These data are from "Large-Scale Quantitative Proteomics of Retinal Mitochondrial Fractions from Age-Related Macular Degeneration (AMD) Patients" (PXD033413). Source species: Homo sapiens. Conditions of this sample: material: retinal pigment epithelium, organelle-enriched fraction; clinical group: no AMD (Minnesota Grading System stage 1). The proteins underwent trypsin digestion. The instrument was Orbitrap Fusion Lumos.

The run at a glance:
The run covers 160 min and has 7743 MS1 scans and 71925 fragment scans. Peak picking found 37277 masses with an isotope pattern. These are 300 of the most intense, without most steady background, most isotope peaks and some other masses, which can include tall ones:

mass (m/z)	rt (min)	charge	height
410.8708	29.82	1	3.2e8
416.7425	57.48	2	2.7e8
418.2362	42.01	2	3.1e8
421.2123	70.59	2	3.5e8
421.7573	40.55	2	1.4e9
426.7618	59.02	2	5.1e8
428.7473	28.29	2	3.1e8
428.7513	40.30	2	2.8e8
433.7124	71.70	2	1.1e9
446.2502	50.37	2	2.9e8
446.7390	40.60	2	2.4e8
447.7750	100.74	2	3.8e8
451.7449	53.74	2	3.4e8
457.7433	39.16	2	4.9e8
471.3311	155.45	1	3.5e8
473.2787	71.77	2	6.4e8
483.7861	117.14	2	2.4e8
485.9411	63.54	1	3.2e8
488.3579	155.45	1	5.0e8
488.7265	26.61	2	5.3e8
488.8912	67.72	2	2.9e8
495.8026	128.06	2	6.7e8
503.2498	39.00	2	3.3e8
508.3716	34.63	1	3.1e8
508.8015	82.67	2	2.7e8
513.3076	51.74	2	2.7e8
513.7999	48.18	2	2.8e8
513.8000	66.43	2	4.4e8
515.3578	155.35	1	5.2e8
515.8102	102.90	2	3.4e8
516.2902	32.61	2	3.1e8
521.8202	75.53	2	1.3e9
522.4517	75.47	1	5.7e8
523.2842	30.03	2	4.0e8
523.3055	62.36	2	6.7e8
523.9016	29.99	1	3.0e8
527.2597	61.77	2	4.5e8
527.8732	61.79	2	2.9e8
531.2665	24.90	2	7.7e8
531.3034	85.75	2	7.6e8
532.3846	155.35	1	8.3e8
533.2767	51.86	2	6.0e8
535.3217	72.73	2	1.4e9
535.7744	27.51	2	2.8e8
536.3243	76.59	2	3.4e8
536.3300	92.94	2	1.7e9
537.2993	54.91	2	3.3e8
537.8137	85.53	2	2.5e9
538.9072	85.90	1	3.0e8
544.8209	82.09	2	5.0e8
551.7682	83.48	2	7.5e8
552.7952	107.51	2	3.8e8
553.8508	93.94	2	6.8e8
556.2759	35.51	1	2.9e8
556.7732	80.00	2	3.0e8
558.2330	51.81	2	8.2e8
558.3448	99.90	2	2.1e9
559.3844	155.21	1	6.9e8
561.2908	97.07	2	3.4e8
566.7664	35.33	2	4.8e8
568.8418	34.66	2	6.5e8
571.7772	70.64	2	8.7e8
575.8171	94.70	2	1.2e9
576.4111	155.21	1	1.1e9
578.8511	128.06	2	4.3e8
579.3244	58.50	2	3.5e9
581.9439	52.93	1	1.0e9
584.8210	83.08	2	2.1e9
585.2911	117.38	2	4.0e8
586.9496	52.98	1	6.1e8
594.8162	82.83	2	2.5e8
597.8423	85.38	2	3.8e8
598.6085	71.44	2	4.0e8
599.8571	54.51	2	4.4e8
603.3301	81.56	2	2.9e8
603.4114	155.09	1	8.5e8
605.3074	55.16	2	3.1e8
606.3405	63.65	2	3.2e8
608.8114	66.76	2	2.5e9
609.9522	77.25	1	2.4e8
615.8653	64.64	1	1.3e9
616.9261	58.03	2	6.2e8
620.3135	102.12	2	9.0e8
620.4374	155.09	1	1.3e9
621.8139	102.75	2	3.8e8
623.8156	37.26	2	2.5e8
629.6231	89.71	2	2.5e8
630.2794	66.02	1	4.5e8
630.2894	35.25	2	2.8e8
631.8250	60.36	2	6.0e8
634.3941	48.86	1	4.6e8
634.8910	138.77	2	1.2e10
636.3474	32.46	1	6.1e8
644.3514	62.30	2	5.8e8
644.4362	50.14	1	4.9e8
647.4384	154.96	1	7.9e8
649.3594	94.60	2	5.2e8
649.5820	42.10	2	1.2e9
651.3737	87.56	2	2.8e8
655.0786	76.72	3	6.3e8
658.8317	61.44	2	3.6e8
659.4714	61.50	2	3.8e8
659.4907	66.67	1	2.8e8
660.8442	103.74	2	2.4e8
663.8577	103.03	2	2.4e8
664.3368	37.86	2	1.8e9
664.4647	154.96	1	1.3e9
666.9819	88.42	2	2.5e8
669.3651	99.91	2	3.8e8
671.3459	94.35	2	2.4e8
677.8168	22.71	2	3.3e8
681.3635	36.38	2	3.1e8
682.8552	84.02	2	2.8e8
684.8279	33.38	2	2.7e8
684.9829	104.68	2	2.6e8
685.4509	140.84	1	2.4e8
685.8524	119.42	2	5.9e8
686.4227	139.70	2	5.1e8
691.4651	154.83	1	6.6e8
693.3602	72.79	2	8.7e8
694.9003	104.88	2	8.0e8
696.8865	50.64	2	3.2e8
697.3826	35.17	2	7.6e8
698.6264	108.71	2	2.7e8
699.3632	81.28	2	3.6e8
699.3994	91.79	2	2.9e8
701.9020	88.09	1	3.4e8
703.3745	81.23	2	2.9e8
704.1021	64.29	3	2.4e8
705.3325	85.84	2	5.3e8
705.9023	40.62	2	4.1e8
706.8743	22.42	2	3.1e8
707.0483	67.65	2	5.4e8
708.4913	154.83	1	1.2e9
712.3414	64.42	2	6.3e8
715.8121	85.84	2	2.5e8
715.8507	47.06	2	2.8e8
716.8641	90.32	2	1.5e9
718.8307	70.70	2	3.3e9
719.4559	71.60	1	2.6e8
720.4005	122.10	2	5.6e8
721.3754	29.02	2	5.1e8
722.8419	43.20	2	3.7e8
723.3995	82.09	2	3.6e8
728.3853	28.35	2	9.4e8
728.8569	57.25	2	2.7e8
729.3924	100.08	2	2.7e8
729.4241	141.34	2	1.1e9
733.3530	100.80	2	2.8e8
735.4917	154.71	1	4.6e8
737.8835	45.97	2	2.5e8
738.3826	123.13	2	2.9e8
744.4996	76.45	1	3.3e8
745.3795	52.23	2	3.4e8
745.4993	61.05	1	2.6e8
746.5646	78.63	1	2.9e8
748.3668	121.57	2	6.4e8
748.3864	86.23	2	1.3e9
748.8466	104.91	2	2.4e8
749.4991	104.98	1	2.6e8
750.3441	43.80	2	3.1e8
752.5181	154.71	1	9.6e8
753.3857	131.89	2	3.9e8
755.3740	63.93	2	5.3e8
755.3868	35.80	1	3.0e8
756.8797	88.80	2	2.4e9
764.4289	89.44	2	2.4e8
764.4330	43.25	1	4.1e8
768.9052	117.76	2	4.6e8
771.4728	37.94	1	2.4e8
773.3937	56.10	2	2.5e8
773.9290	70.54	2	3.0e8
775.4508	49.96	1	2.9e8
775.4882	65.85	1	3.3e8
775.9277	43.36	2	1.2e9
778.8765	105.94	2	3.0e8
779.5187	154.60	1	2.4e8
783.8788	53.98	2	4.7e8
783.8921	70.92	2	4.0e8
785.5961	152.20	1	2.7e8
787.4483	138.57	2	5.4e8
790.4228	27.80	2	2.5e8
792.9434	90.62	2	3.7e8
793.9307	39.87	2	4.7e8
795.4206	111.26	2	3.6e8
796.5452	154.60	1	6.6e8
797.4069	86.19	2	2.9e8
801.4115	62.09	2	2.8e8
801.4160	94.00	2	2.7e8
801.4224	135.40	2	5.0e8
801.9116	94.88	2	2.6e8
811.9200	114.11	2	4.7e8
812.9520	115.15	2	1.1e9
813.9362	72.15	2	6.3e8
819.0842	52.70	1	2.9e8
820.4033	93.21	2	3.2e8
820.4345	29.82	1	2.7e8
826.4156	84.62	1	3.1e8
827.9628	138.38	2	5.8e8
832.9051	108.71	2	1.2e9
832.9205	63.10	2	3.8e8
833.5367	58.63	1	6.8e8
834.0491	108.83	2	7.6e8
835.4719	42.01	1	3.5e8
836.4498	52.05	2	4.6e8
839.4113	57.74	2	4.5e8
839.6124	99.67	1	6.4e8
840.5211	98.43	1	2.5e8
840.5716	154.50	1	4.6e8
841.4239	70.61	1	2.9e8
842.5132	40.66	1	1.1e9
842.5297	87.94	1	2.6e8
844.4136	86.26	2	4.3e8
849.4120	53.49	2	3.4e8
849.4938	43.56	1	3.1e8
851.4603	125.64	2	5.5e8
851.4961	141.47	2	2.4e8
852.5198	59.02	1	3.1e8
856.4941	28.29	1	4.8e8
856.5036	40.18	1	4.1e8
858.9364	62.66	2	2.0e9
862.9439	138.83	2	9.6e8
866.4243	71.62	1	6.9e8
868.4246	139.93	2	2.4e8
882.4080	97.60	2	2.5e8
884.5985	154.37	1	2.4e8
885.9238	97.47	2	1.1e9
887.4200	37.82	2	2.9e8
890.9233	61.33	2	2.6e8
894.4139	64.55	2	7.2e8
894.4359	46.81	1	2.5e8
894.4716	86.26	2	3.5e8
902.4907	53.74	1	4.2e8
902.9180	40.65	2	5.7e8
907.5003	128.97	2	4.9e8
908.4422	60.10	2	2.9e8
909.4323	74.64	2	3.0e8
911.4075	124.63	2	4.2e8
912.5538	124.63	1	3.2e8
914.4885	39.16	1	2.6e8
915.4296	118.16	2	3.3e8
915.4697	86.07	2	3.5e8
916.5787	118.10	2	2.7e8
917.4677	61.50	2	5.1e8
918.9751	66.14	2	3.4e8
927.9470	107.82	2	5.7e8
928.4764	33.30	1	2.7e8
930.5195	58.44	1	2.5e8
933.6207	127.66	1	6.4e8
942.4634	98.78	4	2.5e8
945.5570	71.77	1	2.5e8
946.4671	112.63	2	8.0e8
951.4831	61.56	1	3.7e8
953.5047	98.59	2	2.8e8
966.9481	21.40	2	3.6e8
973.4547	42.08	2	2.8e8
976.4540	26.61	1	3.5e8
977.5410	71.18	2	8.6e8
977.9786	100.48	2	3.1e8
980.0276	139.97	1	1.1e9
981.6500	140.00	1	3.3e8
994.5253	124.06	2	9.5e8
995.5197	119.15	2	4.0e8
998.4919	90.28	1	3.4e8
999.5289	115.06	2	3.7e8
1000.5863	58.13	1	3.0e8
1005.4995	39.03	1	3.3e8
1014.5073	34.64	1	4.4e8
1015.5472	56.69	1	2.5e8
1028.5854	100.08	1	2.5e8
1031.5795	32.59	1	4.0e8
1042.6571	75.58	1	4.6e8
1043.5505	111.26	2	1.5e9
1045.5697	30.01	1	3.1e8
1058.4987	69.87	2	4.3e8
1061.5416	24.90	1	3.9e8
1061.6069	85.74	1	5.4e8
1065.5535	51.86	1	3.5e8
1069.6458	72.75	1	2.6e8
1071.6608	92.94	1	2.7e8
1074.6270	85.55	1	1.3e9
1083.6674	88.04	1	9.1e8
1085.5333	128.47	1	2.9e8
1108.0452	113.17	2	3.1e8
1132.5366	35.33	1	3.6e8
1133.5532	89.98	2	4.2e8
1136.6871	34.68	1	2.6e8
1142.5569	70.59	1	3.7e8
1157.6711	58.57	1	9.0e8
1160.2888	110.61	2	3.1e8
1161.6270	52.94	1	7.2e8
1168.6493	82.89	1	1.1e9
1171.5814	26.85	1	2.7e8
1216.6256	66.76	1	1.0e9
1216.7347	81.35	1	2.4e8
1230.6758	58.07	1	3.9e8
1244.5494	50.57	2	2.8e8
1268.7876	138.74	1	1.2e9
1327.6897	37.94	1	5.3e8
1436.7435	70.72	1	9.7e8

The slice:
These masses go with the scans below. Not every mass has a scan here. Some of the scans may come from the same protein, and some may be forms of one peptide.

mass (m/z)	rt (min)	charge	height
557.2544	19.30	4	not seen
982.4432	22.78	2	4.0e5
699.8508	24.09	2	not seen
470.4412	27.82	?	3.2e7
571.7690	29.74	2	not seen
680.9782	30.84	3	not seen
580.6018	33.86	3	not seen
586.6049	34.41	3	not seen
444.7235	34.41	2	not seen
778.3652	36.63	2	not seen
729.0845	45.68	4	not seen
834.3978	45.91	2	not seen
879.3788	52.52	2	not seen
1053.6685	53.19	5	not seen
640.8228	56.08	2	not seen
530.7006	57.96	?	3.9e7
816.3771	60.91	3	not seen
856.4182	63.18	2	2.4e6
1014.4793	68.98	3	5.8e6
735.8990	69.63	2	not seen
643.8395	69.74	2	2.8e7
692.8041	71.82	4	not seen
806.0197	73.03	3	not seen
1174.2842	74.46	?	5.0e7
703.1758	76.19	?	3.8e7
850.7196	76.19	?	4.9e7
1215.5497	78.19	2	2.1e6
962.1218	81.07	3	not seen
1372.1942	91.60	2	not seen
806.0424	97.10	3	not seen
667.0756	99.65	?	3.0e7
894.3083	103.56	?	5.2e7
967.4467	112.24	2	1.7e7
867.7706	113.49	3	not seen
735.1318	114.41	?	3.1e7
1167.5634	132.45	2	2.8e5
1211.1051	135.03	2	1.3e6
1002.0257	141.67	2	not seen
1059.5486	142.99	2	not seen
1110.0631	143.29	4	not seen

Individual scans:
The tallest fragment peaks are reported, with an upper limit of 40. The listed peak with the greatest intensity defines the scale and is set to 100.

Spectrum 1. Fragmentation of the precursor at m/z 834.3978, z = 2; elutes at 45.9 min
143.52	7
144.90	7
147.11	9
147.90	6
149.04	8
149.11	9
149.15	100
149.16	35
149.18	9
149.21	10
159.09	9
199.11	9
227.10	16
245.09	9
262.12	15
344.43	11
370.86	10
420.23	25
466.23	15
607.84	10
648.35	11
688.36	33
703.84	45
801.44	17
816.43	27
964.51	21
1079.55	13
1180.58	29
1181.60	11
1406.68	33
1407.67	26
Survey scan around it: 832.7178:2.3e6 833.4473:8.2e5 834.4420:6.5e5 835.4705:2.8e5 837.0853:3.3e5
Matches:
* FNPETDYLTGTD[Dehydrated]GKK (confidence 0.50)
* FNPETDYLT[Dehydrated]GTDGKK (confidence 0.20)
* FNPETDYLTGT[Dehydrated]DGKK (confidence 0.20)
The peaks do not settle the modification site.
From: Aconitate hydratase, mitochondrial (ACO2, Q99798)
Peak labels (top candidate): 703.84 (y_13^2) | 688.36 (y_7) | 1406.68 (y_13) | 1180.58 (y_11) | 964.51 (y_9) | 801.44 (y_8) | 262.12 (b_2) | 147.11 (y_1)

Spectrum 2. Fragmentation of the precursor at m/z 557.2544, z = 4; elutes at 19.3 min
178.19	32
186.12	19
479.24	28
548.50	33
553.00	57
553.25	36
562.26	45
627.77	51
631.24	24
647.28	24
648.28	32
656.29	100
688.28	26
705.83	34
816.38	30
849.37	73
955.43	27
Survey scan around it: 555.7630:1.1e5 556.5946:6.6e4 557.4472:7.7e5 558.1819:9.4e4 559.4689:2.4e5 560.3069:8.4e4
Matches:
* KEDEEGKVGPGNHGTEGSGGER (confidence 0.90)
From: Translocation protein SEC62 (SEC62, Q99442)
Peak labels: 656.29 (y_14^2) | 849.37 (y_9) | 553.00 (p-17^4) | 627.77 (y_13^2) | 562.26 (y_6) | 553.25 (p-17^4 isotope) | 705.83 (y_15^2) | 816.38 (b_7) | 955.43 (b_9-17) | 688.28 (b_6) | 647.28 (y_14-18^2) | 186.12 (int GK)

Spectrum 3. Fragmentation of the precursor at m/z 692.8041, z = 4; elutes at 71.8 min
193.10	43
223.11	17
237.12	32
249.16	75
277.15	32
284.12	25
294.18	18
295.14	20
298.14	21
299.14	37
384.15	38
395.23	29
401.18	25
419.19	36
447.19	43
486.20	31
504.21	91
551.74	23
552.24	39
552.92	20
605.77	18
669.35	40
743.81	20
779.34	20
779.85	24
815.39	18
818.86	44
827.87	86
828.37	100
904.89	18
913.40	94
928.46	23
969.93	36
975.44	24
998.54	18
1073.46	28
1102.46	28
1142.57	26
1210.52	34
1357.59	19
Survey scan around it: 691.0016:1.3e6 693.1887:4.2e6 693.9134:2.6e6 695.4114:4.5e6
Matches:
* [Gln->pyro-Glu]-QATYGYYLGNPAEFHDSSDHHTFK (confidence 0.99)
From: Reticulocalbin-1 (RCN1, Q15293)
Peak labels: 828.37 (y_14^2 isotope) | 913.40 (y_16^2) | 504.21 (b_5) | 827.87 (y_14^2) | 818.86 (y_14-18^2) | 447.19 (b_4) | 669.35 (y_5) | 552.24 (y_14^3) | 384.15 (int YGY) | 419.19 (a_4) | 969.93 (y_17^2) | 1210.52 (y_10) | 277.15 (y_2-17) | 486.20 (b_5-18) | 395.23 (y_3) | 1073.46 (y_9) | 284.12 (b_3) | 298.14 (int PAE) | 743.81 (y_12^2) | 779.34 (y_13^2) | 1357.59 (y_11) | 294.18 (y_2) | 605.77 (y_10^2) | 904.89 (y_16-17^2)

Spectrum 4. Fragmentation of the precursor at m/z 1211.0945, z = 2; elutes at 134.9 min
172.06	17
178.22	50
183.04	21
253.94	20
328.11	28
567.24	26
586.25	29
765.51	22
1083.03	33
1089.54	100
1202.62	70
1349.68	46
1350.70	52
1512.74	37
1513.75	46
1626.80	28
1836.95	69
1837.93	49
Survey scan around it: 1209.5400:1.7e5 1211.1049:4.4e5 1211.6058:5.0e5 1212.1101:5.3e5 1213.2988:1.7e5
Matches:
* EKPDDPLNYFLGGC[Carbamidomethyl]AGGLTLGAR (confidence 0.90)
From: NADH dehydrogenase [ubiquinone] 1 alpha subcomplex subunit 11 (NDUFA11, Q86Y39)
Peak labels: 1089.54 (y_12) | 1202.62 (y_13) | 1836.95 (y_18) | 1349.68 (y_14) | 1512.74 (y_15) | 328.11 (int PDD) | 1626.80 (y_16) | 567.24 (b_5-18)

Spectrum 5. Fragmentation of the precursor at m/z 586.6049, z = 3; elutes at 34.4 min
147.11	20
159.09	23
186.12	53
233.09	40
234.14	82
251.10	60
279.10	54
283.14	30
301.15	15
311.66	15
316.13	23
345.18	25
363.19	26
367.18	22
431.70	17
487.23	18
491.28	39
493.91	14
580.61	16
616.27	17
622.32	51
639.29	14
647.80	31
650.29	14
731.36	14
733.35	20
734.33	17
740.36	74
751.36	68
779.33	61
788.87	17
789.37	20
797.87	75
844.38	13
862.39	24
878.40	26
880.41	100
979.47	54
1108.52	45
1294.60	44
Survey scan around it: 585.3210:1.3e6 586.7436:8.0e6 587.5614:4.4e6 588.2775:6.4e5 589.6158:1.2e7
Matches:
* YDGKWEVEEMKESK (confidence 0.99)
From: Calnexin (CANX, P27824)
Peak labels: 880.41 (y_7) | 234.14 (y_2) | 797.87 (y_13^2) | 740.36 (y_12^2) | 751.36 (y_6) | 779.33 (b_6) | 251.10 (a_2) | 979.47 (y_8) | 279.10 (b_2) | 186.12 (int GK) | 622.32 (y_5) | 1108.52 (y_9) | 1294.60 (y_10) | 491.28 (y_4) | 647.80 (y_10^2) | 363.19 (y_3) | 878.40 (b_7) | 345.18 (y_3-18) | 862.39 (y_7-18) | 316.13 (int WE) | 159.09 (Imm-W) | 367.18 (y_6-18^2) | 789.37 (y_13-18^2 isotope) | 147.11 (y_1) | 733.35 (y_6-18) | 487.23 (int DGKW) | 788.87 (y_13-18^2) | 734.33 (y_6-17) | 431.70 (y_7-18^2) | 301.15 (int DGK) | 311.66 (y_5^2) | 493.91 (y_12^3) | 731.36 (y_12-18^2) | 639.29 (y_10-17^2) | 650.29 (b_5)

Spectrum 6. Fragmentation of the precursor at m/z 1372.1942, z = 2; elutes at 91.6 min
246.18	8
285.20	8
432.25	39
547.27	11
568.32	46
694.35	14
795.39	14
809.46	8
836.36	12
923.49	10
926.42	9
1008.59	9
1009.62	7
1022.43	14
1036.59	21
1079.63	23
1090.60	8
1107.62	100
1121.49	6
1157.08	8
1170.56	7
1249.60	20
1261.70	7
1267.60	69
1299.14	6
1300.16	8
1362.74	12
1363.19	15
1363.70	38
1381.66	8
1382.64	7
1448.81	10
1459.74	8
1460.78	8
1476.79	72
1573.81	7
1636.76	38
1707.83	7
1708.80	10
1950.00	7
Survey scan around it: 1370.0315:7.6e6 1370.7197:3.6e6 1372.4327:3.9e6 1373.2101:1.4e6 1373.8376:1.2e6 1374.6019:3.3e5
Matches:
* RKPADLQNLAPGTNPPFMTFDGEVK (confidence 0.99)
From: Chloride intracellular channel protein 6 (CLIC6, Q96NY7)
Peak labels: 1107.62 (b_10) | 1476.79 (b_14) | 1267.60 (y_11) | 568.32 (b_5) | 432.25 (y_4) | 1636.76 (y_15) | 1363.70 (p-17^2) | 1079.63 (a_10) | 1036.59 (b_9) | 1249.60 (b_23^2) | 1363.19 (p-18^2) | 694.35 (y_6) | 795.39 (y_7) | 1362.74 (b_13) | 547.27 (y_5) | 923.49 (b_8) | 926.42 (y_8) | 1008.59 (a_9) | 1090.60 (b_10-17) | 246.18 (y_2) | 285.20 (b_2) | 1381.66 (y_12) | 809.46 (b_7) | 1459.74 (b_14-17) | 1261.70 (b_12) | 1707.83 (y_16) | 1170.56 (y_10) | 1299.14 (b_24^2)

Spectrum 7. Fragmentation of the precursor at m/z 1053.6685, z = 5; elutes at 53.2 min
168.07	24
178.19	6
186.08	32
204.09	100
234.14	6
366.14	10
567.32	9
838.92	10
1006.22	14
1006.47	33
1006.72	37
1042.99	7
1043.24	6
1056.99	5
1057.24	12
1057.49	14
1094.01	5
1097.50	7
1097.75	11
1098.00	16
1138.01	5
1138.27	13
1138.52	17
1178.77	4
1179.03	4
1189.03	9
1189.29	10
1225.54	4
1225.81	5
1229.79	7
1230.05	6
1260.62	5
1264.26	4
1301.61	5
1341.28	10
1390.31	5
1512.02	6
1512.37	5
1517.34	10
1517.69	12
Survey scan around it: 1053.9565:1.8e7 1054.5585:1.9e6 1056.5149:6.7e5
Matches: no reliable match

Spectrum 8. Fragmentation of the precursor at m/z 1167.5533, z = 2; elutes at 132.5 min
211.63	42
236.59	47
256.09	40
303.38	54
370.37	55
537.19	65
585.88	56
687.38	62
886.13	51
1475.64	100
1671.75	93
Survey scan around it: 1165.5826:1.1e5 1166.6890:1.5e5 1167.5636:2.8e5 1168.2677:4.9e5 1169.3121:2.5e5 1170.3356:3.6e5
Matches:
* VYLTWPVPNC[Carbamidomethyl]AEGC[Carbamidomethyl]PGSWIK (confidence 0.60)
From: N-acetylglucosamine-1-phosphotransferase subunits alpha/beta (GNPTAB, Q3T906), if the peptide is right
Peak labels: 1475.64 (y_13) | 1671.75 (y_15) | 687.38 (y_6)

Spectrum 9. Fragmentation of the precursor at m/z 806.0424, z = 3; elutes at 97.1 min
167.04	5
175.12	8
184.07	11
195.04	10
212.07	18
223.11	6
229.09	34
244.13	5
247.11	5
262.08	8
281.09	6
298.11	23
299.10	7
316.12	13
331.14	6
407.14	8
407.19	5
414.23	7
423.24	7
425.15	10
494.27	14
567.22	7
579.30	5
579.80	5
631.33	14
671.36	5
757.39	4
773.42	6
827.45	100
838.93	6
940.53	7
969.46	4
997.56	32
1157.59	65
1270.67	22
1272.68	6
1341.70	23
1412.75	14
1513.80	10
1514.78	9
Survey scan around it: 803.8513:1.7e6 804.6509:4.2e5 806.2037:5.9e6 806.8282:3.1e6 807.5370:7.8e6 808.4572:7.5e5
Matches:
* NNSYTC[Carbamidomethyl]YTAAIC[Carbamidomethyl]GLPVHATFR (confidence 0.99)
From: Sodium-dependent phosphate transporter 2 (SLC20A2, Q08357)
Peak labels: 827.45 (y_7) | 1157.59 (y_10) | 229.09 (b_2) | 997.56 (y_9) | 298.11 (b_3-18) | 1341.70 (y_12) | 1270.67 (y_11) | 212.07 (b_2-17) | 494.27 (y_4) | 631.33 (y_5) | 1412.75 (y_13) | 316.12 (b_3) | 1513.80 (y_14) | 425.15 (int YTC[Carbamidomethyl]) | 175.12 (y_1) | 262.08 (int TC[Carbamidomethyl]) | 407.14 (int YTC[Carbamidomethyl]-18) | 299.10 (b_3-17) | 940.53 (y_8) | 414.23 (y_7^2) | 423.24 (y_3) | 838.93 (y_15^2) | 331.14 (int IC[Carbamidomethyl]G) | 407.19 (int YTAA) | 671.36 (y_12^2) | 244.13 (int TAA) | 969.46 (y_17^2) | 757.39 (y_14^2)

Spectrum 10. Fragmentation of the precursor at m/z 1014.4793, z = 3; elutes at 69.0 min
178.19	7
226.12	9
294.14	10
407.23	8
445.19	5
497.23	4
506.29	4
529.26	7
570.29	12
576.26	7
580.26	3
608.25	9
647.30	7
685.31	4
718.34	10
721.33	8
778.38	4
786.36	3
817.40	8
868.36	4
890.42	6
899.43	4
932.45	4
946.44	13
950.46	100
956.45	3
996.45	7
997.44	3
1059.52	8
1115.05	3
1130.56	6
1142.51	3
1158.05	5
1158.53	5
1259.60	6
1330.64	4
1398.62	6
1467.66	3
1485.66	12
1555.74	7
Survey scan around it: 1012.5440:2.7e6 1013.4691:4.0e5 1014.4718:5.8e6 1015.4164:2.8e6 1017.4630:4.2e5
Matches:
* RVSGEPQQSGDGSLSPQAEAIEVAAGESAGR with an M+1 precursor (confidence 0.70)
* RVSGEPQQSGDGSLSPQ[Deamidated]AEAIEVAAGESAGR (confidence 0.05)
* RVSGEPQQ[Deamidated]SGDGSLSPQAEAIEVAAGESAGR (confidence 0.05)
* RVSGEPQ[Deamidated]QSGDGSLSPQAEAIEVAAGESAGR (confidence 0.05)
From: Chloride intracellular channel protein 6 (CLIC6, Q96NY7)
Peak labels (top candidate): 950.46 (y_20^2) | 946.44 (y_10) | 1485.66 (b_15) | 718.34 (y_8) | 226.12 (int PQ) | 721.33 (y_15-17^2) | 817.40 (y_9) | 1059.52 (y_11) | 529.26 (b_5) | 647.30 (y_7) | 576.26 (y_6) | 1555.74 (y_16) | 1130.56 (y_12) | 1259.60 (y_13) | 1398.62 (b_14) | 1330.64 (y_14) | 497.23 (int PQAEA) | 778.38 (y_16^2) | 1467.66 (b_15-18)

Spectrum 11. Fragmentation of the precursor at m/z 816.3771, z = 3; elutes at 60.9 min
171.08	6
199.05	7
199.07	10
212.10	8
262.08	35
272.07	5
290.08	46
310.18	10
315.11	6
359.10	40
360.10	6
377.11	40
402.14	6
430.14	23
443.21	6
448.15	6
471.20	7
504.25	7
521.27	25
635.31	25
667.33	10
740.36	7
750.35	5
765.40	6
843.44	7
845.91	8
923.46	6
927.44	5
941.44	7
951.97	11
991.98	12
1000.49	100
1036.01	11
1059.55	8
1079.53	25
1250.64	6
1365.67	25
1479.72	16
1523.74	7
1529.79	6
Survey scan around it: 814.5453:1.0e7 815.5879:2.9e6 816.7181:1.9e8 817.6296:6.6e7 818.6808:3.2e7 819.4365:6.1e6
Matches:
* C[Carbamidomethyl]ESAPGC[Carbamidomethyl]GVWQRPVIDNPNYK (confidence 0.99)
From: Calnexin (CANX, P27824)
Peak labels: 1000.49 (y_17^2) | 290.08 (b_2) | 359.10 (b_3-18) | 377.11 (b_3) | 262.08 (a_2) | 1079.53 (y_19^2) | 521.27 (y_4) | 635.31 (y_5) | 430.14 (b_4-18) | 991.98 (y_17-17^2) | 951.97 (y_16^2) | 1036.01 (y_18^2) | 310.18 (y_2) | 212.10 (int NP) | 1059.55 (y_9) | 504.25 (y_4-17) | 843.44 (y_14^2) | 471.20 (int PGC[Carbamidomethyl]GV) | 765.40 (y_12^2) | 1529.79 (y_12) | 315.11 (int PGC[Carbamidomethyl]) | 923.46 (y_15^2) | 448.15 (b_4) | 750.35 (y_6) | 272.07 (b_2-18)

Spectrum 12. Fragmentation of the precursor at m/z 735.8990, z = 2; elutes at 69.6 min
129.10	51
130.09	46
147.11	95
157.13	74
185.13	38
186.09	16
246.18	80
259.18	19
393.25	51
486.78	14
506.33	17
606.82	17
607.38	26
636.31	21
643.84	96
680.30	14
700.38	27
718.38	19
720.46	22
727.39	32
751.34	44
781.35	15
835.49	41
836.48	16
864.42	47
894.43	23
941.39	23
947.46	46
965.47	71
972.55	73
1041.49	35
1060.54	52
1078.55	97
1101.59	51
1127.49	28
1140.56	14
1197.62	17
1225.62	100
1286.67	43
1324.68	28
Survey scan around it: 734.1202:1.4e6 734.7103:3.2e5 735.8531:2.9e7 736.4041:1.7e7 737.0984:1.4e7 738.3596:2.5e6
Matches:
* ALGQEHDITLFVK (confidence 0.99)
From: Chloride intracellular channel protein 6 (CLIC6, Q96NY7)
Peak labels: 1225.62 (b_11) | 1078.55 (b_10) | 643.84 (y_11^2) | 147.11 (y_1) | 246.18 (y_2) | 157.13 (a_2) | 972.55 (y_8) | 965.47 (b_9) | 1060.54 (b_10-18) | 129.10 (y_1-18) | 1101.59 (y_9) | 393.25 (y_3) | 864.42 (b_8) | 947.46 (b_9-18) | 130.09 (y_1-17) | 751.34 (b_7) | 1286.67 (y_11) | 835.49 (y_7) | 185.13 (b_2) | 727.39 (p-17^2) | 1324.68 (b_12) | 700.38 (y_12^2) | 607.38 (y_5) | 720.46 (y_6) | 636.31 (b_6) | 606.82 (y_10-17^2) | 1197.62 (a_11) | 506.33 (y_4) | 186.09 (int GQ) | 486.78 (y_8^2)

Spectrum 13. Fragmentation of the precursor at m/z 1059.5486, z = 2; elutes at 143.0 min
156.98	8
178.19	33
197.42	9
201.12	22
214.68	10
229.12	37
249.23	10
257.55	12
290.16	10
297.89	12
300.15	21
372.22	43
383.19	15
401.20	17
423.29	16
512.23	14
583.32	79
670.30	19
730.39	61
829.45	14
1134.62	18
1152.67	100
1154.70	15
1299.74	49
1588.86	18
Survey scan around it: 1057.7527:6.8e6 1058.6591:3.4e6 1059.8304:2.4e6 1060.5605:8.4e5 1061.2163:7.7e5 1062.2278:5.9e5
Matches:
* DLATEGTMFPLLVFPNPQK (confidence 0.99)
From: Intermembrane lipid transfer protein VPS13D (VPS13D, Q5THJ4)
Peak labels: 1152.67 (y_10) | 583.32 (y_5) | 730.39 (y_6) | 1299.74 (y_11) | 372.22 (y_3) | 229.12 (b_2) | 201.12 (a_2) | 300.15 (b_3) | 670.30 (b_7-18) | 1588.86 (y_14) | 401.20 (b_4) | 423.29 (int PLLV) | 383.19 (b_4-18) | 512.23 (b_5-18) | 829.45 (y_7)

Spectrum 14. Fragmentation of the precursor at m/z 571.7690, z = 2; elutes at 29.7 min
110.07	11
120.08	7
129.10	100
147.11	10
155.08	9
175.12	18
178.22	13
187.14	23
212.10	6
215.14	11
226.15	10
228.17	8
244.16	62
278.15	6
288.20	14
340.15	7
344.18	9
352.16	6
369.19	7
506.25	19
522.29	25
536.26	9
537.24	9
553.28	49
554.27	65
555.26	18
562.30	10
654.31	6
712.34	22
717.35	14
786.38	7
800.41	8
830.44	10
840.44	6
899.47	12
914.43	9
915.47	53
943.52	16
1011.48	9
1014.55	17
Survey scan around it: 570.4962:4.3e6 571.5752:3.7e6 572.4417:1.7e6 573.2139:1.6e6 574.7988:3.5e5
Matches:
* MPQEELHMK (confidence 0.90)
From: Protein hinderin (KIAA1328, Q86T90)
Peak labels: 129.10 (y_1-18) | 506.25 (y_8^2) | 110.07 (Imm-H) | 147.11 (y_1) | 1011.48 (y_8) | 914.43 (y_7) | 786.38 (y_6) | 278.15 (y_2)
Likely interfering peptide: KALLNEEVAR (2+), giving 175.12 (y_1) | 717.35 (y_6) | 830.44 (y_7) | 943.52 (y_8) | 1014.55 (y_9)

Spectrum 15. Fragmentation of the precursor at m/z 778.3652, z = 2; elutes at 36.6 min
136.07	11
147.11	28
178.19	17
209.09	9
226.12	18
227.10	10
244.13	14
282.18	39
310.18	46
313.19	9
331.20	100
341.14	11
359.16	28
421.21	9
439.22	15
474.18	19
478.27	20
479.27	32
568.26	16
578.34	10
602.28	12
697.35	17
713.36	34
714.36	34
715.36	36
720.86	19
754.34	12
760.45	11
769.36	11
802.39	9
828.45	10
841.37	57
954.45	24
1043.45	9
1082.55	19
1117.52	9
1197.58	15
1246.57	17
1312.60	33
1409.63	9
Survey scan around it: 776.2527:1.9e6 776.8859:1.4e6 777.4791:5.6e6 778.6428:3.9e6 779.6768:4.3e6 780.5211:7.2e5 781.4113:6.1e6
Matches:
* DKDDKISWEEYK (confidence 0.99)
From: Reticulocalbin-1 (RCN1, Q15293)
Peak labels: 841.37 (y_6) | 310.18 (y_2) | 715.36 (b_6) | 1312.60 (y_10) | 147.11 (y_1) | 359.16 (b_3) | 954.45 (y_7) | 1082.55 (y_8) | 720.86 (y_11^2) | 474.18 (b_4) | 226.12 (b_2-18) | 1246.57 (b_10) | 697.35 (b_6-18) | 568.26 (y_4) | 1197.58 (y_9) | 439.22 (y_3) | 244.13 (b_2) | 754.34 (y_5) | 602.28 (b_5) | 341.14 (b_3-18) | 769.36 (p-18^2) | 136.07 (Imm-Y) | 227.10 (b_2-17) | 1409.63 (b_11) | 421.21 (y_3-18) | 1117.52 (b_9) | 802.39 (b_7)

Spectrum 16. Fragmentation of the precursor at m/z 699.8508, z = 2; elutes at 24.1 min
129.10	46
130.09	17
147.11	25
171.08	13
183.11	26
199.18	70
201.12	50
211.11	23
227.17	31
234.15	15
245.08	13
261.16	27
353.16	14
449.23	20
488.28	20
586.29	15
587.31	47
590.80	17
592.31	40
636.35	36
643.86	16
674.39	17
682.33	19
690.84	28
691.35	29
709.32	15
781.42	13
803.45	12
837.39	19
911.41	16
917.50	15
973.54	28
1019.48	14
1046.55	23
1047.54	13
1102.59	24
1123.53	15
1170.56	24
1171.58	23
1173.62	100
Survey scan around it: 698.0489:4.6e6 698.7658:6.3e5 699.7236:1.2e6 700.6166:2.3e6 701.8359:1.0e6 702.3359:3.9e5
Matches:
* NTHENIQLSQSK (confidence 0.99)
From: Membrane-bound glycerophospholipid O-acyltransferase 2 (MBOAT2, Q6ZWT7)
Peak labels: 129.10 (y_1-18) | 592.31 (y_10^2) | 691.35 (p-17^2) | 690.84 (p-18^2) | 147.11 (y_1) | 1046.55 (y_9) | 449.23 (y_4) | 837.39 (b_7) | 130.09 (y_1-17) | 917.50 (y_8) | 234.15 (y_2) | 709.32 (b_6) | 353.16 (b_3) | 1019.48 (b_9-18) | 803.45 (y_7)

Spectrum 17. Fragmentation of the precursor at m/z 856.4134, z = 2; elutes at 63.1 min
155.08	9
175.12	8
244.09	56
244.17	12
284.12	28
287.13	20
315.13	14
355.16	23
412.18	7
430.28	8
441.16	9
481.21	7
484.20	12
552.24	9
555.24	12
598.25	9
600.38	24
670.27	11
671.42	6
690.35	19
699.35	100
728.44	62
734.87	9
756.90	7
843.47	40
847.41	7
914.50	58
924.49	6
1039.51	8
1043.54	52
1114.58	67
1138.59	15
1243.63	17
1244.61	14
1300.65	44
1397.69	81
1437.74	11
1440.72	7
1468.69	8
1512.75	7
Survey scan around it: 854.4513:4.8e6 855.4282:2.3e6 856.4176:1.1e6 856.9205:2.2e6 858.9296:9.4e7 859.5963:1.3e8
Matches:
* AGDAPGEAEADGAGLQLR[Methyl] (confidence 0.65)
From: Monocarboxylate transporter 3 (SLC16A8, O95907), if the peptide is right
Peak labels: 699.35 (y_14^2) | 1397.69 (y_14) | 1114.58 (y_11) | 728.44 (y_7) | 914.50 (y_9) | 244.09 (b_3) | 1043.54 (y_10) | 1300.65 (y_13) | 843.47 (y_8) | 284.12 (int DAP) | 600.38 (y_5) | 355.16 (int APGE) | 287.13 (a_4) | 690.35 (y_14-18^2) | 1243.63 (y_12) | 315.13 (b_4) | 484.20 (int PGEAE) | 555.24 (int PGEAEA) | 734.87 (y_15^2) | 598.25 (b_7) | 155.08 (int PG) | 430.28 (y_3) | 847.41 (p-18^2) | 412.18 (b_5) | 671.42 (y_6)

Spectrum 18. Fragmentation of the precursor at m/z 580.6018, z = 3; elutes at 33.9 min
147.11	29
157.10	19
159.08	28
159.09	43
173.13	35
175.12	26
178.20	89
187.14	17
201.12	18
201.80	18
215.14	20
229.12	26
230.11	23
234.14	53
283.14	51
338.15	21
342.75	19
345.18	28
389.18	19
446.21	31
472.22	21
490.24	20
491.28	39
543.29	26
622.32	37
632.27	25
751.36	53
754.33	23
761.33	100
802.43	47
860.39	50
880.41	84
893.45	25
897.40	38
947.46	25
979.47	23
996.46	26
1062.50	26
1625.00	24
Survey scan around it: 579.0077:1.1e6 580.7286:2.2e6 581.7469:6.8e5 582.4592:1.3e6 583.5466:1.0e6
Compared with scan 5, this peptide measures about 18.01 Da lighter. Shared peaks include scan 5's y_1, y_2, y_4, y_5, y_6, y_7 and y_8. Moved by the same mass: scan 5's b_5 to 632.27, b_6 to 761.33, b_7 to 860.39.
Matches:
* YD[Dehydrated]GKWEVEEMKESK (confidence 0.80)
* YDGKWE[Dehydrated]VEEMKESK (confidence 0.05)
The peaks do not settle the modification site.
From: Calnexin (CANX, P27824)
Peak labels (top candidate): 761.33 (b_6) | 880.41 (y_7) | 234.14 (y_2) | 751.36 (y_6) | 283.14 (int D[Dehydrated]GK) | 860.39 (b_7) | 159.09 (Imm-W) | 491.28 (y_4) | 622.32 (y_5) | 446.21 (b_4) | 147.11 (y_1) | 345.18 (y_3-18) | 229.12 (int EV) | 632.27 (b_5) | 979.47 (y_8) | 490.24 (y_8^2) | 201.12 (int EV-28)

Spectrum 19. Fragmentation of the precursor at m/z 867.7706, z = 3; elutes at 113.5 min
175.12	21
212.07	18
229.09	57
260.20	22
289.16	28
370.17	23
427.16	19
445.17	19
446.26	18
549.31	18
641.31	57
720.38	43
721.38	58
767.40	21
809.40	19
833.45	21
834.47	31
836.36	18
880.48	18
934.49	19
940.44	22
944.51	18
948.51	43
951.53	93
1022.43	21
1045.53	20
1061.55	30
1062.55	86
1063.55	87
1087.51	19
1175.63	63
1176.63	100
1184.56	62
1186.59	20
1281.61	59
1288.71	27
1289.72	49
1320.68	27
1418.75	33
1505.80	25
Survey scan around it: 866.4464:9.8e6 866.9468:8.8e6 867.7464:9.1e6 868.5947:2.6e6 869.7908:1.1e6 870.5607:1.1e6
Matches:
* KPADLQNLAPGTNPPFMTFDGE[Methyl]VK (confidence 0.20)
* KPADLQNLAPGTNPPFMTFDGEVK[Methyl] (confidence 0.10)
The peaks do not settle the modification site.
From: Chloride intracellular channel protein 6 (CLIC6, Q96NY7), if the peptide is right
Peak labels (top candidate): 951.53 (b_9) | 1184.56 (y_10) | 1281.61 (y_11) | 641.31 (y_11^2) | 1320.68 (b_13) | 370.17 (int PGTN) | 940.44 (y_8) | 767.40 (b_7) | 809.40 (y_7) | 1087.51 (y_9) | 934.49 (b_9-17) | 880.48 (b_8) | 446.26 (y_4)

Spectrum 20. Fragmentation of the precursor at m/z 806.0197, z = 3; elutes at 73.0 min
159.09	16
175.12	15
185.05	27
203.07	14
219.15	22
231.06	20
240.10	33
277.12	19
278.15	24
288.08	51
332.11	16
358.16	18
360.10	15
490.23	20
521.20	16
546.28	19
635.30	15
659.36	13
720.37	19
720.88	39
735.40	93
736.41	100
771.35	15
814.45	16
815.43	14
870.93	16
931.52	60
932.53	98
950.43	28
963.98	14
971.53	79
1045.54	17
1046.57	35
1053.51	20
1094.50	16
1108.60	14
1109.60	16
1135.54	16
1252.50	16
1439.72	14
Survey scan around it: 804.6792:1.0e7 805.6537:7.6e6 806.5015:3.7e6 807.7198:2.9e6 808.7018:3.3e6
Matches:
* DDTDDEIAKYDGKWEVEEMK (confidence 0.90)
From: Calnexin (CANX, P27824)
Peak labels: 950.43 (y_7) | 278.15 (y_2) | 231.06 (b_2) | 159.09 (Imm-W) | 1135.54 (y_9) | 332.11 (b_3) | 635.30 (y_5) | 203.07 (a_2)

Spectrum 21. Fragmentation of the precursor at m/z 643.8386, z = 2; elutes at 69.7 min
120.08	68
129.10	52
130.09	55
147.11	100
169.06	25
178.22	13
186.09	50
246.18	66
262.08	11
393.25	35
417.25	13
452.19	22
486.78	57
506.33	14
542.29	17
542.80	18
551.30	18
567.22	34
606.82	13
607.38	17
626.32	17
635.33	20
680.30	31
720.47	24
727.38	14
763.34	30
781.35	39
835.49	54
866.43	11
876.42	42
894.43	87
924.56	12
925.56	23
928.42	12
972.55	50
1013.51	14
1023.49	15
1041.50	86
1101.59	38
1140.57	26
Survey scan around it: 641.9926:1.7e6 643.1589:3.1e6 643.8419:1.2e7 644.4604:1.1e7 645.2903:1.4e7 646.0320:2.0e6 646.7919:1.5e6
Compared with scan 12, this peptide measures about 184.12 Da lighter. Shared peaks include that scan's y_3, y_4, y_5, y_6, y_7, y_8, y_8^2 and y_9. Shifted by that mass: that scan's b_6 to 452.19 (b_4 here), b_7 to 567.22 (b_5 here), b_8 to 680.30 (b_6 here), b_9 to 781.35 (b_7 here), b_10 to 894.43 (b_8 here).
Matches:
* GQEHDITLFVK (confidence 0.99)
From: Chloride intracellular channel protein 6 (CLIC6, Q96NY7)
Peak labels: 147.11 (y_1) | 894.43 (b_8) | 1041.50 (b_9) | 120.08 (Imm-F) | 246.18 (y_2) | 486.78 (y_8^2) | 130.09 (y_1-17) | 835.49 (y_7) | 129.10 (y_1-18) | 186.09 (b_2) | 972.55 (y_8) | 876.42 (b_8-18) | 781.35 (b_7) | 1101.59 (y_9) | 393.25 (y_3) | 567.22 (b_5) | 680.30 (b_6) | 763.34 (b_7-18) | 1140.57 (b_10) | 169.06 (b_2-17) | 720.47 (y_6) | 452.19 (b_4) | 635.33 (p-17^2) | 542.80 (y_9-18^2 isotope) | 551.30 (y_9^2) | 607.38 (y_5) | 542.29 (y_9-18^2) | 1023.49 (b_9-18) | 1013.51 (a_9) | 506.33 (y_4) | 606.82 (y_10-17^2) | 866.43 (a_8)

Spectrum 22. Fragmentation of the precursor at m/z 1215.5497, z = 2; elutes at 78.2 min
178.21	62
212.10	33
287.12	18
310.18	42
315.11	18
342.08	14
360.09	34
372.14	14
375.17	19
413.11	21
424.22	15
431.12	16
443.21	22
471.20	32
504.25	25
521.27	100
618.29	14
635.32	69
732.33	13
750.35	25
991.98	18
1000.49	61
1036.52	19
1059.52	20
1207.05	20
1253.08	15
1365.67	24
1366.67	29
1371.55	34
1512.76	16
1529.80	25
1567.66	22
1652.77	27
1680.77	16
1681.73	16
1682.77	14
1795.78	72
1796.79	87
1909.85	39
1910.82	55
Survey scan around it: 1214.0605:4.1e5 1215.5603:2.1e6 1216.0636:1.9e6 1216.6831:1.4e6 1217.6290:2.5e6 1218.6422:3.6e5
Compared with scan 11, this peptide measures about 17.02 Da lighter. The peaks in common include scan 11's y_2, y_4, y_5, y_6, y_12 and y_17^2. Moved by the same mass: that scan's b_3 to 360.09, b_4 to 431.12.
Matches:
* C[Pyro-carbamidomethyl]ESAPGC[Carbamidomethyl]GVWQRPVIDNPNYK (confidence 0.70)
From: Calnexin (CANX, P27824), if the peptide is right
Peak labels: 521.27 (y_4) | 1796.79 (b_16 isotope) | 1795.78 (b_16) | 635.32 (y_5) | 1000.49 (y_17^2) | 310.18 (y_2) | 1909.85 (b_17) | 1371.55 (b_12) | 360.09 (b_3) | 212.10 (int NP) | 471.20 (int PGC[Carbamidomethyl]GV) | 1652.77 (a_15) | 750.35 (y_6) | 1529.80 (y_12) | 504.25 (y_4-17) | 1567.66 (b_14) | 413.11 (b_4-18) | 1207.05 (p-17^2) | 375.17 (int PNY) | 991.98 (y_17-17^2) | 315.11 (int PGC[Carbamidomethyl]) | 431.12 (b_4) | 1512.76 (y_12-17) | 1680.77 (b_15) | 424.22 (y_3) | 342.08 (b_3-18) | 618.29 (y_5-17) | 732.33 (y_6-18)

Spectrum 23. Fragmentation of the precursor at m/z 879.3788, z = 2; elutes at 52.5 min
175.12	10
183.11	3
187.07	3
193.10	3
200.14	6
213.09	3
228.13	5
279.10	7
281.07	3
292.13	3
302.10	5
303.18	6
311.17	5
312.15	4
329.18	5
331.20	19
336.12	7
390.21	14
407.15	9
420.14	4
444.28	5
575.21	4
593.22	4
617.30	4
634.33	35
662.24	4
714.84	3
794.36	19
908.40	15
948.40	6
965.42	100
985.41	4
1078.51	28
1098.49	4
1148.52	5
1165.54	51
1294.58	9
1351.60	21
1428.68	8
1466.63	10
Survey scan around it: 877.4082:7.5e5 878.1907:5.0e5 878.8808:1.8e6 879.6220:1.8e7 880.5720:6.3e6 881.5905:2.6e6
Matches:
* AGYDGESIGNC[Carbamidomethyl]PFSQR (confidence 0.99)
From: Chloride intracellular channel protein 6 (CLIC6, Q96NY7)
Peak labels: 965.42 (y_8) | 1165.54 (y_10) | 634.33 (y_5) | 1078.51 (y_9) | 1351.60 (y_12) | 794.36 (y_6) | 908.40 (y_7) | 390.21 (y_3) | 1466.63 (y_13) | 175.12 (y_1) | 1294.58 (y_11) | 407.15 (b_4) | 336.12 (int GYD) | 279.10 (int YD) | 948.40 (y_8-17) | 303.18 (y_2) | 302.10 (int DGE) | 1148.52 (y_10-17) | 662.24 (b_7-18) | 617.30 (y_5-17) | 575.21 (b_6-18) | 593.22 (b_6) | 187.07 (int GE) | 292.13 (b_3)

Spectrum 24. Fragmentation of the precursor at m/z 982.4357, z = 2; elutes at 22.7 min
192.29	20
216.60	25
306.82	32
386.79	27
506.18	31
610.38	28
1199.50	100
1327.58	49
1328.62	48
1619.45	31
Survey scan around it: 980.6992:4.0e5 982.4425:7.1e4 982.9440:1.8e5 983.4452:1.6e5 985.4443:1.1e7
Matches:
* EC[Carbamidomethyl]PHLKPTPSQC[Carbamidomethyl]C[Carbamidomethyl]GHR (confidence 0.60)
From: Protein hinderin (KIAA1328, Q86T90), if the peptide is right
Peak labels: 1199.50 (y_10) | 1327.58 (y_11) | 506.18 (b_4-18)

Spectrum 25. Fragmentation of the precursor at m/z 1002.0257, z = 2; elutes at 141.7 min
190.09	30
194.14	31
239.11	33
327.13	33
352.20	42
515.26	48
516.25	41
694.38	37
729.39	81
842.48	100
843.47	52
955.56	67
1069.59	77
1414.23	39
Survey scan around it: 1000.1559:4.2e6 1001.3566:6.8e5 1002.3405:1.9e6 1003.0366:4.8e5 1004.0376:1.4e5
Matches:
* THLYTLILNPDNSFEIL (confidence 0.90)
From: Calnexin (CANX, P27824)
Peak labels: 842.48 (b_7) | 729.39 (b_6) | 1069.59 (b_9) | 955.56 (b_8) | 515.26 (b_4) | 352.20 (b_3) | 327.13 (int NPD) | 239.11 (b_2)

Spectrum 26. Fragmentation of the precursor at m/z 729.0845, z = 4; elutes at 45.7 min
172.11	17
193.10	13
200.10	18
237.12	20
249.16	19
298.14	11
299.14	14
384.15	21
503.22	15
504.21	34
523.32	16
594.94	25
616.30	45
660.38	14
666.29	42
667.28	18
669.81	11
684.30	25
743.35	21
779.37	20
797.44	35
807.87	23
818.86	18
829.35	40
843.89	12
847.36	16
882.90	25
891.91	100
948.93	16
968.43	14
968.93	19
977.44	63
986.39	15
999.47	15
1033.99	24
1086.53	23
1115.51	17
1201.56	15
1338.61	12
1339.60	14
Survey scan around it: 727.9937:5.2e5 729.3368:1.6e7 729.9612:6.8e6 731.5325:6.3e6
Matches:
* QATYGYYLGNPAEFHDSSDHHTFKK (confidence 0.99)
From: Reticulocalbin-1 (RCN1, Q15293)
Peak labels: 891.91 (y_15^2) | 977.44 (y_17^2) | 666.29 (b_6-18) | 829.35 (b_7-18) | 797.44 (y_6) | 504.21 (b_5-17) | 594.94 (y_15^3) | 684.30 (b_6) | 882.90 (y_15-18^2) | 1033.99 (y_18^2) | 807.87 (y_13^2) | 1086.53 (y_9) | 384.15 (int YGY) | 743.35 (y_12^2) | 968.93 (y_17-17^2) | 200.10 (b_2) | 172.11 (a_2) | 523.32 (y_4) | 948.93 (y_16^2) | 847.36 (b_7) | 1201.56 (y_10) | 503.22 (b_5-18) | 968.43 (y_17-18^2) | 660.38 (y_5) | 1338.61 (y_11) | 298.14 (int PAE) | 669.81 (y_11^2)

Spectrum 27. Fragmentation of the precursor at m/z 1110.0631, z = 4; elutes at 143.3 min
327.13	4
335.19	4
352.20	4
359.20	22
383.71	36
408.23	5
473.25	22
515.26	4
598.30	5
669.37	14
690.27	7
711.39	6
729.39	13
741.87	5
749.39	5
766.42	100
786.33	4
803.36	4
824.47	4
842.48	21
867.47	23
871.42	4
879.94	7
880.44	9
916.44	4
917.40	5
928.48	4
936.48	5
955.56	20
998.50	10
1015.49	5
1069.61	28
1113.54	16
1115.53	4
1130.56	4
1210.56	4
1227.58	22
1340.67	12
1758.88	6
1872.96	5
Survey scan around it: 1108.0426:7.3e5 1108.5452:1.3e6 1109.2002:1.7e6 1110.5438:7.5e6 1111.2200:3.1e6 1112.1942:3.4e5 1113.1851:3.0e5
Relative to scan 25, the neutral mass is about 2434.19 Da heavier. The peaks in common include that scan's b_3, b_4, b_6, b_7, b_8 and b_9.
Matches:
* THLYTLILNPDNSFEILVDQSVVNSGNLLNDMTPPVNPSR (confidence 0.90)
From: Calnexin (CANX, P27824)
Peak labels: 766.42 (y_7) | 383.71 (y_7^2) | 1069.61 (b_9) | 867.47 (y_8) | 473.25 (y_4) | 1227.58 (y_11) | 359.20 (y_3) | 842.48 (b_7) | 955.56 (b_8) | 1113.54 (y_10) | 669.37 (y_6) | 729.39 (b_6) | 1340.67 (y_12) | 998.50 (y_9) | 880.44 (b_15^2 isotope) | 690.27 (int PDNSFE) | 879.94 (b_15^2) | 711.39 (b_6-18) | 1758.88 (b_15) | 936.48 (b_16^2) | 598.30 (b_5-18) | 408.23 (int PPVN) | 741.87 (b_13^2) | 749.39 (y_7-17) | 824.47 (b_7-18) | 1210.56 (y_11-17) | 352.20 (b_3) | 515.26 (b_4) | 871.42 (b_15-17^2) | 335.19 (y_6^2) | 327.13 (int NPD)

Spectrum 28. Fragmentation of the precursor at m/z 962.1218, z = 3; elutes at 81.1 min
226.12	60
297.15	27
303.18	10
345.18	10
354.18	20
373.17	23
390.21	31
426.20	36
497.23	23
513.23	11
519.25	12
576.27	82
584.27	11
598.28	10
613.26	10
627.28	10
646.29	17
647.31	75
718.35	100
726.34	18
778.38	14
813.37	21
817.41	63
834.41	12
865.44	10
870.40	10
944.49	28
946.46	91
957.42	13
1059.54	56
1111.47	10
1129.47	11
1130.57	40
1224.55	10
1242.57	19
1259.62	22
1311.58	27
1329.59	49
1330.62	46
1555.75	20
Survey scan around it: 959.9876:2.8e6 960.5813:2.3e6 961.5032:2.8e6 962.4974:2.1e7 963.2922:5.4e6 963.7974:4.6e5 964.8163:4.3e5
Matches:
* VSGEPQQSGDGSLSPQAEAIEVAAGESAGR (confidence 0.99)
From: Chloride intracellular channel protein 6 (CLIC6, Q96NY7)
Peak labels: 718.35 (y_8) | 946.46 (y_10) | 576.27 (y_6) | 647.31 (y_7) | 817.41 (y_9) | 226.12 (b_3-18) | 1059.54 (y_11) | 1329.59 (b_14) | 1130.57 (y_12) | 426.20 (int PQAE) | 390.21 (y_4) | 1311.58 (b_14-18) | 297.15 (int PQA) | 373.17 (b_4) | 497.23 (int PQAEA) | 1259.62 (y_13) | 813.37 (b_8) | 354.18 (int PQQ) | 1242.57 (b_13) | 726.34 (b_7) | 519.25 (y_5) | 1129.47 (b_12) | 598.28 (b_6) | 870.40 (b_9) | 613.26 (int PQQSGD) | 303.18 (y_3) | 345.18 (a_4) | 1224.55 (b_13-18) | 1111.47 (b_12-18)

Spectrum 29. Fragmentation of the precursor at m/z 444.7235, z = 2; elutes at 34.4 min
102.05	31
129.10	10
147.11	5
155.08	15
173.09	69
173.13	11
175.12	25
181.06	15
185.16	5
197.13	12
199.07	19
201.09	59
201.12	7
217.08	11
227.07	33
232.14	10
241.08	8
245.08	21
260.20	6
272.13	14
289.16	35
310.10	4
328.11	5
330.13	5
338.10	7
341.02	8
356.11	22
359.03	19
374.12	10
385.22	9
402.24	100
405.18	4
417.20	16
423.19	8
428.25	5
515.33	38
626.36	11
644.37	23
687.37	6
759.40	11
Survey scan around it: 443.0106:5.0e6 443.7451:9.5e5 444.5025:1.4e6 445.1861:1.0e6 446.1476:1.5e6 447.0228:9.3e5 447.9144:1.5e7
Matches:
* EDEILNR (confidence 0.99)
From: Calnexin (CANX, P27824)
Peak labels: 402.24 (y_3) | 515.33 (y_4) | 289.16 (y_2) | 227.07 (b_2-18) | 102.05 (a_1) | 175.12 (y_1) | 644.37 (y_5) | 356.11 (b_3-18) | 245.08 (b_2) | 272.13 (y_2-17) | 626.36 (y_5-18) | 759.40 (y_6) | 217.08 (a_2) | 374.12 (b_3) | 385.22 (y_3-17)

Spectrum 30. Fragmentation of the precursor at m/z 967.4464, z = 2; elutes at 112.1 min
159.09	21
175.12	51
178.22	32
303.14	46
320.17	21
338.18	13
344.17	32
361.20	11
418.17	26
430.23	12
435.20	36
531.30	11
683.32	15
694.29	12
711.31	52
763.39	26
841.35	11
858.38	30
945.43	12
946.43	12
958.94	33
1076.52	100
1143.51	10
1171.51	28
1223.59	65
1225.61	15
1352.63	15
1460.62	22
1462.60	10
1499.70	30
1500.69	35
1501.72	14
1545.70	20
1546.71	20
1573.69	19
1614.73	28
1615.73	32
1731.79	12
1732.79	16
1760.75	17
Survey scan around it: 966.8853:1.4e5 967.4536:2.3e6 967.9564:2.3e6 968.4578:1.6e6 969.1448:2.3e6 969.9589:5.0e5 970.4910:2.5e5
Matches:
* YRDFEFPSEMTGIWR (confidence 0.99)
From: Chloride intracellular channel protein 6 (CLIC6, Q96NY7)
Peak labels: 1076.52 (y_9) | 1223.59 (y_10) | 711.31 (b_5) | 175.12 (y_1) | 303.14 (b_2-17) | 435.20 (b_3) | 1500.69 (y_12 isotope) | 958.94 (p-17^2) | 344.17 (y_2-17) | 1615.73 (y_13 isotope) | 1499.70 (y_12) | 858.38 (b_6) | 1614.73 (y_13) | 1171.51 (b_9) | 763.39 (y_6) | 418.17 (b_3-17) | 1460.62 (b_12) | 159.09 (Imm-W) | 320.17 (b_2) | 1546.71 (a_13 isotope) | 1545.70 (a_13) | 1573.69 (b_13) | 683.32 (a_5) | 1352.63 (y_11) | 694.29 (b_5-17) | 361.20 (y_2) | 841.35 (b_6-17) | 531.30 (y_4) | 1143.51 (a_9)

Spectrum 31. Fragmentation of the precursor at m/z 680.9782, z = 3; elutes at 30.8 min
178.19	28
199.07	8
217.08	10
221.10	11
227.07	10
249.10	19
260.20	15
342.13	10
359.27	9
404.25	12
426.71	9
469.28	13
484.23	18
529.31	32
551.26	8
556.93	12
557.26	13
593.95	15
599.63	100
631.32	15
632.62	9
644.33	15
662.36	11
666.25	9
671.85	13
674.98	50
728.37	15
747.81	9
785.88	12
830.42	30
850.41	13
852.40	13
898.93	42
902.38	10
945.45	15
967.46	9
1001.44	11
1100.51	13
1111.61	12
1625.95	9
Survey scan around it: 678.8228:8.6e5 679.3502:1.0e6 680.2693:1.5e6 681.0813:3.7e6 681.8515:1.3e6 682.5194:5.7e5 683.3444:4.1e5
Matches:
* EDPEDRKPEDWDERPK (confidence 0.99)
From: Calnexin (CANX, P27824)
Peak labels: 599.63 (y_14^3) | 674.98 (p-18^3) | 898.93 (y_14^2) | 529.31 (y_4) | 830.42 (y_6) | 484.23 (b_8^2) | 728.37 (y_11^2) | 644.33 (y_5) | 945.45 (y_7) | 850.41 (y_13^2) | 785.88 (y_12^2) | 227.07 (b_2-18) | 217.08 (a_2) | 342.13 (b_3) | 967.46 (b_8) | 747.81 (b_12-18^2)

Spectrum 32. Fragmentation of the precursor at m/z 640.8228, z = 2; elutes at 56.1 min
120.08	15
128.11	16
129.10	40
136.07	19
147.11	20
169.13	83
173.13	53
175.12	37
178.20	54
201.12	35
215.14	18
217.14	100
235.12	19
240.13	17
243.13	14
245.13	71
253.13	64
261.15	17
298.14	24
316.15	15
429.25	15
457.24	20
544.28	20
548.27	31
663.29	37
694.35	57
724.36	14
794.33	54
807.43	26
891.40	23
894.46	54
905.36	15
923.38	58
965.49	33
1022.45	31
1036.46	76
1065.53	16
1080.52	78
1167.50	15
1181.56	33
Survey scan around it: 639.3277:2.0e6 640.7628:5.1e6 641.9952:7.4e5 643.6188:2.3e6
Matches:
* VTDASISMESLK (confidence 0.99)
From: Protein hinderin (KIAA1328, Q86T90)
Peak labels: 1080.52 (y_10) | 694.35 (y_6) | 894.46 (y_8) | 173.13 (a_2) | 129.10 (y_1-18) | 201.12 (b_2) | 965.49 (y_9) | 1181.56 (y_11) | 807.43 (y_7) | 298.14 (b_3-18) | 147.11 (y_1) | 316.15 (b_3)
Likely interfering peptide: LMIEMDGTENK (2+), giving 245.13 (b_2) | 261.15 (y_2) | 548.27 (y_5) | 663.29 (y_6) | 794.33 (y_7) | 923.38 (y_8) | 1036.46 (y_9) | 1167.50 (y_10)

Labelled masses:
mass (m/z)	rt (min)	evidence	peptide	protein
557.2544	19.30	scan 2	KEDEEGKVGPGNHGTEGSGGER	SEC62
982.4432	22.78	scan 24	EC[Carbamidomethyl]PHLKPTPSQC[Carbamidomethyl]C[Carbamidomethyl]GHR (uncertain)	KIAA1328, if the peptide is right
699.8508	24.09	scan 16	NTHENIQLSQSK	MBOAT2
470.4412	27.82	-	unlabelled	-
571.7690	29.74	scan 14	MPQEELHMK	KIAA1328
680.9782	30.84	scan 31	EDPEDRKPEDWDERPK	CANX
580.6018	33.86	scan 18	YD[Dehydrated]GKWEVEEMKESK (site uncertain)	CANX
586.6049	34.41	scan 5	YDGKWEVEEMKESK	CANX
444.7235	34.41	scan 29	EDEILNR	CANX
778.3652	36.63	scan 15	DKDDKISWEEYK	RCN1
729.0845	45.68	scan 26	QATYGYYLGNPAEFHDSSDHHTFKK	RCN1
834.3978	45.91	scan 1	FNPETDYLTGTD[Dehydrated]GKK (site uncertain)	ACO2
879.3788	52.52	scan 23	AGYDGESIGNC[Carbamidomethyl]PFSQR	CLIC6
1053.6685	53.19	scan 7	unlabelled	-
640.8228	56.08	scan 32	VTDASISMESLK	KIAA1328
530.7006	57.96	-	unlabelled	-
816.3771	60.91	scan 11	C[Carbamidomethyl]ESAPGC[Carbamidomethyl]GVWQRPVIDNPNYK	CANX
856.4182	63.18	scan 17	AGDAPGEAEADGAGLQLR[Methyl] (uncertain)	SLC16A8, if the peptide is right
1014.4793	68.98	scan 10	RVSGEPQQSGDGSLSPQAEAIEVAAGESAGR with an M+1 precursor (modification uncertain)	CLIC6
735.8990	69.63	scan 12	ALGQEHDITLFVK	CLIC6
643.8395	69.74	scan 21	GQEHDITLFVK	CLIC6
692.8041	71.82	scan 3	[Gln->pyro-Glu]-QATYGYYLGNPAEFHDSSDHHTFK	RCN1
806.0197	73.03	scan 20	DDTDDEIAKYDGKWEVEEMK	CANX
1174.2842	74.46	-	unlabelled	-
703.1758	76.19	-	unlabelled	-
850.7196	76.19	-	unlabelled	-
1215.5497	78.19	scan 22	C[Pyro-carbamidomethyl]ESAPGC[Carbamidomethyl]GVWQRPVIDNPNYK (uncertain)	CANX, if the peptide is right
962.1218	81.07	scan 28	VSGEPQQSGDGSLSPQAEAIEVAAGESAGR	CLIC6
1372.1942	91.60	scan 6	RKPADLQNLAPGTNPPFMTFDGEVK	CLIC6
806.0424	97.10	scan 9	NNSYTC[Carbamidomethyl]YTAAIC[Carbamidomethyl]GLPVHATFR	SLC20A2
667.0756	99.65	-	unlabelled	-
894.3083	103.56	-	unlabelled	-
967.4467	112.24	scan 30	YRDFEFPSEMTGIWR	CLIC6
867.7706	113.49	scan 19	KPADLQNLAPGTNPPFMTFDGE[Methyl]VK (only a guess)	CLIC6, if the peptide is right
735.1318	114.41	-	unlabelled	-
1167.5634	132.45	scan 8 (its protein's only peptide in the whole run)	VYLTWPVPNC[Carbamidomethyl]AEGC[Carbamidomethyl]PGSWIK (uncertain)	GNPTAB, if the peptide is right (rests on one peptide)
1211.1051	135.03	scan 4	EKPDDPLNYFLGGC[Carbamidomethyl]AGGLTLGAR	NDUFA11
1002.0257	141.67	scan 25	THLYTLILNPDNSFEIL	CANX
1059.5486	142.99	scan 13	DLATEGTMFPLLVFPNPQK	VPS13D
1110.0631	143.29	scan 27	THLYTLILNPDNSFEILVDQSVVNSGNLLNDMTPPVNPSR	CANX

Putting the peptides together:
- Scans 3, 15 and 26: 3 peptides of Reticulocalbin-1 (RCN1, Q15293). These scans cover residues 130-166 of its 331 residues.
- Scans 5, 11, 18, 20, 25, 27, 29 and 31: 7 peptides of Calnexin (CANX, P27824). These scans cover residues 91-113, 235-274, 277-292, 360-380 and 576-582 of its 592 residues. Scan 22 may belong here too.
- Scans 6, 10, 12, 21, 23, 28 and 30: 7 peptides of Chloride intracellular channel protein 6 (CLIC6, Q96NY7). These scans cover residues 291-321, 446-458, 477-492, 513-537 and 657-671 of its 704 residues. Scan 19 may belong here too.
- Scans 14 and 32: 2 peptides of Protein hinderin (KIAA1328, Q86T90). These scans cover residues 59-70 and 285-293 of its 577 residues. Scan 24 may belong here too.